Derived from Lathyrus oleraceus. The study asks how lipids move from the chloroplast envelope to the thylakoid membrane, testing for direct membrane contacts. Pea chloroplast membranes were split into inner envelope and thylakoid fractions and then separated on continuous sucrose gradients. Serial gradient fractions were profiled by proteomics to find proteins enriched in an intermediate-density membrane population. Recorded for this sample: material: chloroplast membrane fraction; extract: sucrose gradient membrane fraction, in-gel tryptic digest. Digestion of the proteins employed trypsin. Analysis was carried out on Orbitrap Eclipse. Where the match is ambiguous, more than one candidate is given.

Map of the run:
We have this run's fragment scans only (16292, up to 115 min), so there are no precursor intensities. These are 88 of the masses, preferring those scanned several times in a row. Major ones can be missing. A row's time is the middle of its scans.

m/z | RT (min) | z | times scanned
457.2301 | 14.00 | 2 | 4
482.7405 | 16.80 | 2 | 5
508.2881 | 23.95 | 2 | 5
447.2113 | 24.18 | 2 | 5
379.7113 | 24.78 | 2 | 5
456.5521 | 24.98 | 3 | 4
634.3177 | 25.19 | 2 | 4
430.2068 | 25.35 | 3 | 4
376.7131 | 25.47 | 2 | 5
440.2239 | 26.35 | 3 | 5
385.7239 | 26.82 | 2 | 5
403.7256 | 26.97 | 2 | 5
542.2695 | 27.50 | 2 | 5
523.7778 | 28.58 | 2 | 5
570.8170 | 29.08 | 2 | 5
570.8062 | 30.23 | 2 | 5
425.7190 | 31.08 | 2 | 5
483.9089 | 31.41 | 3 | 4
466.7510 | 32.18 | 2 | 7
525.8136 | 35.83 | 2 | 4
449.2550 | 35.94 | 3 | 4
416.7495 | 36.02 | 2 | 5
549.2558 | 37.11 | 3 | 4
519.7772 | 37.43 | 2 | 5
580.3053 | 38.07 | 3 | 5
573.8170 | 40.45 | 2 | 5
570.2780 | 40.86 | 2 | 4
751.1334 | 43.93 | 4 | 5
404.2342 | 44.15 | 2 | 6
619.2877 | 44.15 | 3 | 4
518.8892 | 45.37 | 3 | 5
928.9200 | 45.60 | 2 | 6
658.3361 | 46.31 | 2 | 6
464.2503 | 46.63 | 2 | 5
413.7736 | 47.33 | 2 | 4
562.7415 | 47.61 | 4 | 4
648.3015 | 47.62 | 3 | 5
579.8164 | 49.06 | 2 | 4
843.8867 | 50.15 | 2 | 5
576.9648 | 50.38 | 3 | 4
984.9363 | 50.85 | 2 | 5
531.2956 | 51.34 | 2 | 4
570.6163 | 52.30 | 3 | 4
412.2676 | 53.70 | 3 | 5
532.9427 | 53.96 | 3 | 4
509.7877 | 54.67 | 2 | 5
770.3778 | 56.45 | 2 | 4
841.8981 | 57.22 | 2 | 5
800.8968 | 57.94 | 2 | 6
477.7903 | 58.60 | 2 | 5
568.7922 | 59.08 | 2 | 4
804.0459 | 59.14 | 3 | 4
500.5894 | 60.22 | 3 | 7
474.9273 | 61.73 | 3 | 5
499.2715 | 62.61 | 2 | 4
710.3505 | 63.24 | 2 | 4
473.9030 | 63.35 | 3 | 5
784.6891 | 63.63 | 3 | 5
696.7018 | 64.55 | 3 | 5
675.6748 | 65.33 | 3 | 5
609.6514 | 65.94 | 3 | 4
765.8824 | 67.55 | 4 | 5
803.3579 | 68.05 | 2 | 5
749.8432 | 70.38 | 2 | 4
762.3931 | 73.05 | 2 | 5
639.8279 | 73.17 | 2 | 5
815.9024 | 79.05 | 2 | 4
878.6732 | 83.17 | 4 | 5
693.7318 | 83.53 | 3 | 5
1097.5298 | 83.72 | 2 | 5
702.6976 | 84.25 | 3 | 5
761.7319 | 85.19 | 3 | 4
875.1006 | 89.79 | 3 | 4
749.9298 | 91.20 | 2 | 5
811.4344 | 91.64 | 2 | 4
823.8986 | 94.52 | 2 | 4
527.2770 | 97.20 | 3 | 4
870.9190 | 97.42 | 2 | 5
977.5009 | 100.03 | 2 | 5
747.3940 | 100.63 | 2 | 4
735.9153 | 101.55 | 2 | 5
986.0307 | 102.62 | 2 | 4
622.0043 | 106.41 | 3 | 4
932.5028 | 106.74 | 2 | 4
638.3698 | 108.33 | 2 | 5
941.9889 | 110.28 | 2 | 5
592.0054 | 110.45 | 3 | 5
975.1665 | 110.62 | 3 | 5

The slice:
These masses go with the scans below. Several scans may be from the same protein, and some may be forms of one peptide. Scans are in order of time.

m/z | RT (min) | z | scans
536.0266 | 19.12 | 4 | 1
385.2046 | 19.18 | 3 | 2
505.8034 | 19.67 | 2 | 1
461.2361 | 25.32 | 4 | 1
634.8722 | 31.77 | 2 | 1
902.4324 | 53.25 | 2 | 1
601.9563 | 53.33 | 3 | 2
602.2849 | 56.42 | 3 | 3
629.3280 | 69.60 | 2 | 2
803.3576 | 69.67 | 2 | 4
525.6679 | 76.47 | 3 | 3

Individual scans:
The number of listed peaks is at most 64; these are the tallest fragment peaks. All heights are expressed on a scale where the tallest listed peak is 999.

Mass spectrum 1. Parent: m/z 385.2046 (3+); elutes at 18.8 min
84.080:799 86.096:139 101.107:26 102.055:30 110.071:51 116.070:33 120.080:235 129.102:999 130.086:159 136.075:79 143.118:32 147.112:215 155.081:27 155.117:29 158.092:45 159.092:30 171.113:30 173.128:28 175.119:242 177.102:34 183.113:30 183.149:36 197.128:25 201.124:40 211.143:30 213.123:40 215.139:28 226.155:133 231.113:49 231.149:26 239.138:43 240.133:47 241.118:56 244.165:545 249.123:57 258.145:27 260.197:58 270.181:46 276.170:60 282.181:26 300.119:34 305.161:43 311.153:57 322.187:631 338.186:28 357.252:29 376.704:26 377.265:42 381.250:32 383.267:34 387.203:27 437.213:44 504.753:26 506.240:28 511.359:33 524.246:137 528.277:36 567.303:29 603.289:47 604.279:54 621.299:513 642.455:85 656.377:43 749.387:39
Peptide: KEFKPSDFR, firm, 99%
Marked peaks:
84.080 → immonium K-17
101.107 → a1
102.055 → immonium E
120.080 → immonium F
158.092 → y1-17
175.119 → y1
240.133 → b2-18
241.118 → b2-17
258.145 → b2
300.119 → internal PSD
305.161 → y2-17
311.153 → y5^2
322.187 → y2
387.203 → b3-18
437.213 → y3
506.240 → y4-18
524.246 → y4
603.289 → y5-18
621.299 → y5
749.387 → y6

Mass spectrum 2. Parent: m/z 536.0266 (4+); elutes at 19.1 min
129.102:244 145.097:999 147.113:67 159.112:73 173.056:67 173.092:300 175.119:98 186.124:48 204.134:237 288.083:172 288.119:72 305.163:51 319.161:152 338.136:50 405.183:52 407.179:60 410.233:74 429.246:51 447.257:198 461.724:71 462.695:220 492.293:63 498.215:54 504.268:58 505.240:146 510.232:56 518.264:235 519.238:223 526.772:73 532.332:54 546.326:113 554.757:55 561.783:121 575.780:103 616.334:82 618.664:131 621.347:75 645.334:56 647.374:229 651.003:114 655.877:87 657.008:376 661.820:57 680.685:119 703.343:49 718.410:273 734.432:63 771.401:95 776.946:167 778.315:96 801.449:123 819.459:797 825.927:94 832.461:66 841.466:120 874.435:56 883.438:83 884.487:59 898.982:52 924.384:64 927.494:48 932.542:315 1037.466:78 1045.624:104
Peptide: TADGDEGGKHQLITATVKDGK, firm, 99%
Marked peaks:
129.102 → y1-18
145.097 → a2
147.113 → y1
173.056 → internal DG
173.092 → b2
186.124 → y2-18
204.134 → y2
288.083 → internal DGD
288.119 → b3
319.161 → y3
410.233 → y8^2
429.246 → y4-18
447.257 → y4
492.293 → internal HQLI
546.326 → y5
618.664 → y18^3
647.374 → y6
655.877 → y12^2
657.008 → y19^3
661.820 → b13^2
680.685 → y20^3
703.343 → b14-18^2
718.410 → y7
776.946 → y15^2
801.449 → y8-18
819.459 → y8
832.461 → y16-18^2
841.466 → y16^2
898.982 → y17^2
927.494 → y18^2
932.542 → y9
1045.624 → y10

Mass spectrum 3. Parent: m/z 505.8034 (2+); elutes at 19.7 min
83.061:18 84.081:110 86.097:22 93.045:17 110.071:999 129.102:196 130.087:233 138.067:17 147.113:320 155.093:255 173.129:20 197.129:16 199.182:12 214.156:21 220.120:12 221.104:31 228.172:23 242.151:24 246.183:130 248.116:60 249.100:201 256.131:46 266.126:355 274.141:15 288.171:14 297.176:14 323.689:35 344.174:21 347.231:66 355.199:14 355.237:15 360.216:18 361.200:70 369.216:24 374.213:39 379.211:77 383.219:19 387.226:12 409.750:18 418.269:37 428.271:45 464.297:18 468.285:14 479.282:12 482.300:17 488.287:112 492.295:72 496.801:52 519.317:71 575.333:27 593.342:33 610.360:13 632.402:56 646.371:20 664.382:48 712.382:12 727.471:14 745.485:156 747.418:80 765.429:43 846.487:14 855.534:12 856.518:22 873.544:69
Peptide: HQLITATVK, firm, 99%
Marked peaks:
84.081 → immonium K-17
86.097 → immonium L/I
110.071 → immonium H
129.102 → y1-18
130.087 → y1-17
147.113 → y1
214.156 → internal QL-28
228.172 → y2-18
242.151 → internal QL
246.183 → y2
248.116 → b2-18
249.100 → b2-17
256.131 → internal TAT-18
266.126 → b2
274.141 → internal TAT
288.171 → b5-18^2
297.176 → b5^2
323.689 → b6-18^2
347.231 → y3
355.237 → internal QLI
361.200 → b3-18
374.213 → b7-18^2
379.211 → b3
383.219 → b7^2
387.226 → internal ITAT
418.269 → y4
428.271 → y8-18^2
492.295 → b4
496.801 → prec-18^2
519.317 → y5
575.333 → b5-18
593.342 → b5
632.402 → y6
646.371 → b6-18
664.382 → b6
727.471 → y7-18
745.485 → y7
747.418 → b7-18
765.429 → b7
846.487 → b8-18
855.534 → y8-18
856.518 → y8-17
873.544 → y8

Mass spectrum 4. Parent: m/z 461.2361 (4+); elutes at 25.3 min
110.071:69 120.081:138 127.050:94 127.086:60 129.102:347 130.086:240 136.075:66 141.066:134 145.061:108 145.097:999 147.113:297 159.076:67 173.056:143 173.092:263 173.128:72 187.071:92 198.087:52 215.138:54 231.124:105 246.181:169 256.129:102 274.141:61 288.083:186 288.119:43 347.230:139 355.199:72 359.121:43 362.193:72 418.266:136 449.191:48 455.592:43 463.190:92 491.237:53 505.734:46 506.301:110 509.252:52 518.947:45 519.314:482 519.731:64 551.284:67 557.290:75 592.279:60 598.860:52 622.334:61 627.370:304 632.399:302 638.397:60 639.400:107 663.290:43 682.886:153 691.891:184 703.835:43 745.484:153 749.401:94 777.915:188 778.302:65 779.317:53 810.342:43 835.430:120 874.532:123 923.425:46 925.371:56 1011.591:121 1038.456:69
Compared with scan 2, this peptide measures about 299.16 Da lighter. The peaks in common include scan 2's b2, b3 and y1. Moved by the same mass, divided by the ion's charge: that scan's y12^2 to 506.301 (y9^2 here), y15^2 to 627.370 (y12^2 here), y16^2 to 691.891 (y13^2 here), y17^2 to 749.401 (y14^2 here), y18^2 to 777.915 (y15^2 here).
Peptide: TADGDEGGKHQ[+0.9840]LITATVK, firm, 98%
Marked peaks:
110.071 → immonium H
129.102 → y1-18
130.086 → y1-17
145.061 → internal DG-28
145.097 → a2
147.113 → y1
159.076 → internal AD-28
173.056 → internal DG
173.092 → b2
187.071 → internal AD
215.138 → internal IT
246.181 → y2
256.129 → internal TAT-18
274.141 → internal TAT
288.083 → internal DGD
288.119 → b3
347.230 → y3
359.121 → internal ADGD
418.266 → y4
506.301 → y9^2
518.947 → y15^3
519.314 → y5
557.290 → y16^3
598.860 → y11^2
627.370 → y12^2
632.399 → y6
682.886 → y13-18^2
691.891 → y13^2
703.835 → b14-18^2
745.484 → y7
749.401 → y14^2
777.915 → y15^2
835.430 → y16^2
874.532 → y8
1011.591 → y9

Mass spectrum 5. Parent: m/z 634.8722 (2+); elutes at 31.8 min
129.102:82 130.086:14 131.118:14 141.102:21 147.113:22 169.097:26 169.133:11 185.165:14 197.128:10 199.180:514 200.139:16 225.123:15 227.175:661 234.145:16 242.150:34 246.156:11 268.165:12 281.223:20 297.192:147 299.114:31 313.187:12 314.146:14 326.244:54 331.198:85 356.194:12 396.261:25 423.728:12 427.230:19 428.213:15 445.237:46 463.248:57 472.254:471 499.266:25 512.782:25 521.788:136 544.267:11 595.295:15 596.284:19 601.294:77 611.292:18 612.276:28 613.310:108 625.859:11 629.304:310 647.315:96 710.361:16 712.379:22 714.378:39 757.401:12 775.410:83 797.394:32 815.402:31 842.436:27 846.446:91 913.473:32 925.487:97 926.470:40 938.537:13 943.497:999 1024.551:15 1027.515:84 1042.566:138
Peptide: LLVPAKW[+15.9949]NPSK, good, 90%
Marked peaks:
129.102 → y1-18
130.086 → y1-17
141.102 → internal PA-28
147.113 → y1
169.097 → internal PA
169.133 → internal VP-28
197.128 → internal VP
199.180 → a2
200.139 → internal AK
227.175 → b2
234.145 → y2
268.165 → internal VPA
297.192 → internal PAK
313.187 → y3-18
326.244 → b3
331.198 → y3
396.261 → internal VPAK
423.728 → y7^2
427.230 → y4-18
428.213 → y4-17
445.237 → y4
463.248 → y8-18^2
472.254 → y8^2
499.266 → internal PAKW[+15.9949]
512.782 → y9-18^2
521.788 → y9^2
613.310 → internal PAKW[+15.9949]N
629.304 → y5-18
647.315 → y5
710.361 → internal PAKW[+15.9949]NP
757.401 → y6-18
775.410 → y6
846.446 → y7
925.487 → y8-18
926.470 → y8-17
938.537 → b8
943.497 → y8
1024.551 → y9-18
1042.566 → y9

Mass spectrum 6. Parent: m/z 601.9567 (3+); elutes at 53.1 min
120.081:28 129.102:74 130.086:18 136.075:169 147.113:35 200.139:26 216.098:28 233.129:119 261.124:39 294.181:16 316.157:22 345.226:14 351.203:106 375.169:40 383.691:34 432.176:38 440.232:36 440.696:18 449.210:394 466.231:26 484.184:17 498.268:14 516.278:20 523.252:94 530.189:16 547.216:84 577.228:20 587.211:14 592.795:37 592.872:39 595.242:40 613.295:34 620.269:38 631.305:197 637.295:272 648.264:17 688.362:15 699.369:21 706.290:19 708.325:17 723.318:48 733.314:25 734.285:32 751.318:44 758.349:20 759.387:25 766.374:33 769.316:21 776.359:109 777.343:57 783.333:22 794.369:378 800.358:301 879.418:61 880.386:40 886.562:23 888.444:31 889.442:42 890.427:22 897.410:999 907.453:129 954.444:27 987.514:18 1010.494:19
Peptide: AKTNTDYLPYNGDGFK, firm, 99%
Marked peaks:
120.081 → immonium F
129.102 → y1-18
130.086 → y1-17
136.075 → immonium Y
147.113 → y1
200.139 → b2
216.098 → internal TN
233.129 → internal PY-28
261.124 → internal PY
294.181 → y2
316.157 → b6^2
351.203 → y3
375.169 → internal PYN
432.176 → internal TNTD
440.696 → y8-17^2
449.210 → y8^2
466.231 → y4
498.268 → b5-18
516.278 → b5
523.252 → y5
547.216 → internal PYNGD
613.295 → b6-18
620.269 → y6-17
631.305 → b6
637.295 → y6
766.374 → a7
776.359 → b7-18
777.343 → b7-17
783.333 → y7-17
794.369 → b7
800.358 → y7
880.386 → y8-17
889.442 → b8-18
890.427 → b8-17
897.410 → y8
907.453 → b8
1010.494 → y9

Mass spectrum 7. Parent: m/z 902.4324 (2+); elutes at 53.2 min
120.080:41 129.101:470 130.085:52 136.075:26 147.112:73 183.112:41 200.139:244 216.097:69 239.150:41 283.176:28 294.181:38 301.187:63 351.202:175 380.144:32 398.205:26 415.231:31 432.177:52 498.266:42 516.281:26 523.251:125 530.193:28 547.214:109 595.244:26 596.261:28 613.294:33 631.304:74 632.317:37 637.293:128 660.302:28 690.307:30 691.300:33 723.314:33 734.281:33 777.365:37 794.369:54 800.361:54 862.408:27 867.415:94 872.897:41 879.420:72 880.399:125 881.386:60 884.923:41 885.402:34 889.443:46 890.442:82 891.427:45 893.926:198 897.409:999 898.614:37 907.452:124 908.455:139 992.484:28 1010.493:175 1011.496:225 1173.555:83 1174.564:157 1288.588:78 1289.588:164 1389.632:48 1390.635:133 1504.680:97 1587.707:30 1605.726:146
The same neutral mass as scan 6, at another charge and at about the same time. Recurring here: scan 6's y1, y2, y3, y5, y6, y7, y8 and y9.
Peptide: AKTNTDYLPYNGDGFK, firm, 99%
Marked peaks:
120.080 → immonium F
129.101 → y1-18
130.085 → y1-17
136.075 → immonium Y
147.112 → y1
183.112 → b2-17
200.139 → b2
216.097 → internal TN
283.176 → b3-18
294.181 → y2
301.187 → b3
351.202 → y3
380.144 → internal TDY
398.205 → b4-17
415.231 → b4
498.266 → b5-18
516.281 → b5
523.251 → y5
547.214 → internal PYNGD
613.294 → b6-18
631.304 → b6
637.293 → y6
794.369 → b7
800.361 → y7
889.443 → b8-18
893.926 → prec-17^2
897.409 → y8
907.452 → b8
908.455 → b8 iso1
992.484 → y9-18
1010.493 → y9
1173.555 → y10
1288.588 → y11
1389.632 → y12
1587.707 → y14-17

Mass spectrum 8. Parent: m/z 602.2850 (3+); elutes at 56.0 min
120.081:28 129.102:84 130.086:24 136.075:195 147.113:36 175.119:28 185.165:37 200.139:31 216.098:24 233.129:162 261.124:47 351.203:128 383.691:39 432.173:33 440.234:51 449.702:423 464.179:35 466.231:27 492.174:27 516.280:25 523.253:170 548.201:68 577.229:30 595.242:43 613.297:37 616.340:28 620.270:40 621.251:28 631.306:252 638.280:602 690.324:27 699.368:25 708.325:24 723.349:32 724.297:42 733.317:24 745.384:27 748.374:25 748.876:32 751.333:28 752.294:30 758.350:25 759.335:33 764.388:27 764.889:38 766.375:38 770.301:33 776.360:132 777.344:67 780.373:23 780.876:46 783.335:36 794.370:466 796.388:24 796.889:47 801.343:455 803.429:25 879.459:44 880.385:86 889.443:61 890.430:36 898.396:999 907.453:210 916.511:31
Compared with scan 7, this peptide measures about 0.98 Da heavier. The peaks in common include scan 7's b2, b5, b6, b7, b8, y1, y3 and y5. Shifted by that mass: that scan's y6 to 638.280, y7 to 801.343, y8 to 898.396.
Peptide: AKTNTDYLPYN[+0.9840]GDGFK, firm, 99%
Marked peaks:
120.081 → immonium F
129.102 → y1-18
130.086 → y1-17
136.075 → immonium Y
147.113 → y1
200.139 → b2
216.098 → internal TN
233.129 → internal PY-28
261.124 → internal PY
351.203 → y3
432.173 → internal TNTD
449.702 → y8^2
466.231 → y4
516.280 → b5
523.253 → y5
548.201 → internal PYN[+0.9840]GD
613.297 → b6-18
620.270 → y6-18
621.251 → y6-17
631.306 → b6
638.280 → y6
766.375 → a7
776.360 → b7-18
777.344 → b7-17
783.335 → y7-18
794.370 → b7
801.343 → y7
879.459 → a8
880.385 → y8-18
889.443 → b8-18
890.430 → b8-17
898.396 → y8
907.453 → b8

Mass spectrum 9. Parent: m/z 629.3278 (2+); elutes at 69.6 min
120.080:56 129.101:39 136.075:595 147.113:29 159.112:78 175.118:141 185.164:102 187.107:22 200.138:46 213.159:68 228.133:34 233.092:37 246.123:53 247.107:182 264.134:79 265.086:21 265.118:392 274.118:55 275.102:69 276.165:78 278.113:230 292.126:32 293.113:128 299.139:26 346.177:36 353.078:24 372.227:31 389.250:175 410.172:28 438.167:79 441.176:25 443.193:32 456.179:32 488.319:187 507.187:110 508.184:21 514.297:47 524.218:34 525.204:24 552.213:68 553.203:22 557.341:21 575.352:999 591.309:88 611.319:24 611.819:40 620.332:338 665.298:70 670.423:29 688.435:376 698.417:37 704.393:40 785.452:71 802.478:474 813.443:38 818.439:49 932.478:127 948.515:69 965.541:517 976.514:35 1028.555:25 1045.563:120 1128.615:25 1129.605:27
Peptide: Q[+0.9840]YYNISVLTR, firm, 99%
Marked peaks:
136.075 → immonium Y
159.112 → internal SV-28
175.118 → y1
185.164 → internal VL-28
187.107 → internal SV
200.138 → internal NI-28
213.159 → internal VL
228.133 → internal NI
265.118 → a2
275.102 → b2-18
276.165 → y2
278.113 → internal YN
293.113 → b2
372.227 → y3-17
389.250 → y3
438.167 → b3-18
441.176 → internal YYN
456.179 → b3
488.319 → y4
552.213 → b4-18
557.341 → y5-18
575.352 → y5
665.298 → b5-18
670.423 → y6-18
688.435 → y6
785.452 → y7-17
802.478 → y7
948.515 → y8-17
965.541 → y8

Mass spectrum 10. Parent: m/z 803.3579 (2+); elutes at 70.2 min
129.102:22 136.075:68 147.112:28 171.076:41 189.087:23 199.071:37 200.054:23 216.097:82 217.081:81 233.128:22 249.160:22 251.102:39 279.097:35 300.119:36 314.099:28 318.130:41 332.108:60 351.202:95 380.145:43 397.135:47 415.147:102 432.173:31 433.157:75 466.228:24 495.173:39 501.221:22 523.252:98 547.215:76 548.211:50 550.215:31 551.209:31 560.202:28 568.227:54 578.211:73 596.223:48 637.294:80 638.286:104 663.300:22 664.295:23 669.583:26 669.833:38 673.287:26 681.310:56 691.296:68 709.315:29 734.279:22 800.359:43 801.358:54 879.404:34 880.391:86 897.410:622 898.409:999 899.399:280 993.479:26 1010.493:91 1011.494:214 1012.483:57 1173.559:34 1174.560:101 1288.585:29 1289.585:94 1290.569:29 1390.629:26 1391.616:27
Against scan 8, this peptide measures about 199.13 Da lighter. The peaks in common include scan 8's y1, y3, y4 and y5.
Peptide: TN[+0.9840]TDYLPYNGDGFK, good, 95%
Marked peaks:
129.102 → y1-18
136.075 → immonium Y
147.112 → y1
189.087 → a2
199.071 → b2-18
200.054 → b2-17
217.081 → b2
300.119 → b3-18
314.099 → internal N[+0.9840]TD-18
318.130 → b3
332.108 → internal N[+0.9840]TD
351.202 → y3
380.145 → internal TDY
415.147 → b4-18
433.157 → b4
466.228 → y4
495.173 → internal N[+0.9840]TDY
523.252 → y5
547.215 → internal PYNGD
568.227 → a5
578.211 → b5-18
596.223 → b5
637.294 → y6
691.296 → b6-18
800.359 → y7
879.404 → y8-18
880.391 → y8-17
897.410 → y8
1010.493 → y9
1173.559 → y10
1288.585 → y11

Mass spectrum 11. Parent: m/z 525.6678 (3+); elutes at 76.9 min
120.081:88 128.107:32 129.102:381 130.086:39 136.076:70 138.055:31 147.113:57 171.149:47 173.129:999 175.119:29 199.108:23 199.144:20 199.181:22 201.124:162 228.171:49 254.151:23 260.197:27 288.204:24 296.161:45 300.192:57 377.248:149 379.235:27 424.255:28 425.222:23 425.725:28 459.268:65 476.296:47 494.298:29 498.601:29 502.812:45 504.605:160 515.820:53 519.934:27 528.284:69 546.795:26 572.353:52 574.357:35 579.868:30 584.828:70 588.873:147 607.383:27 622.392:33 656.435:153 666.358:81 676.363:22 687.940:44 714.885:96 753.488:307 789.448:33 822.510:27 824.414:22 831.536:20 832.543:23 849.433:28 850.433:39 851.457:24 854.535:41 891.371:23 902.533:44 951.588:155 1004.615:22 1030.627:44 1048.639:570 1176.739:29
Peptide: SIVVKPPTPPVSLLK, firm, 99%
Marked peaks:
129.102 → y1-18
130.086 → y1-17
147.113 → y1
171.149 → internal VV-28
173.129 → a2
199.108 → internal PT
199.144 → internal VV
201.124 → b2
228.171 → internal VK
260.197 → y2
296.161 → internal PPT
300.192 → b3
377.248 → y7^2
424.255 → internal KPPT
476.296 → y9^2
494.298 → internal PPVSL
515.820 → y10-18^2
579.868 → y11-18^2
588.873 → y11^2
607.383 → b6-17
656.435 → y6
687.940 → y13^2
753.488 → y7
822.510 → b8
854.535 → y8
902.533 → b9-17
951.588 → y9
1030.627 → y10-18
1048.639 → y10
1176.739 → y11

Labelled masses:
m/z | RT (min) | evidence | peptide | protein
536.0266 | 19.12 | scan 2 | TADGDEGGKHQLITATVKDGK | PSBP
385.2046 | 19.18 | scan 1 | KEFKPSDFR | Large ribosomal subunit protein uL29c (A0A9D4ZW27)
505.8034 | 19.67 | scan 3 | HQLITATVK | PSBP
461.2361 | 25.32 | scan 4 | TADGDEGGKHQ[+0.9840]LITATVK | PSBP
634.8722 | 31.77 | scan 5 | LLVPAKW[+15.9949]NPSK | PSBP
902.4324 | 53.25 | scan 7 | AKTNTDYLPYNGDGFK | PSBP
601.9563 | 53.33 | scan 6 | AKTNTDYLPYNGDGFK | PSBP
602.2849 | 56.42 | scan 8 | AKTNTDYLPYN[+0.9840]GDGFK | PSBP
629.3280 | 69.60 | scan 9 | Q[+0.9840]YYNISVLTR | PSBP
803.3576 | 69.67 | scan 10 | TN[+0.9840]TDYLPYNGDGFK | PSBP
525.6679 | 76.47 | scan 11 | SIVVKPPTPPVSLLK | Large ribosomal subunit protein uL29c (A0A9D4ZW27)

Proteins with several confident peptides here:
- Scans 1 and 11: 2 peptides of Large ribosomal subunit protein uL29c (KIW84_071468, A0A9D4ZW27). These scans cover residues 93-101 and 138-152 of its 166 residues.
- Scans 2, 3, 4, 5, 6, 7, 8, 9 and 10: 7 peptides of Oxygen-evolving enhancer protein 2, chloroplastic (PSBP, P16059). These scans cover residues 85-111 and 198-228 of its 259 residues.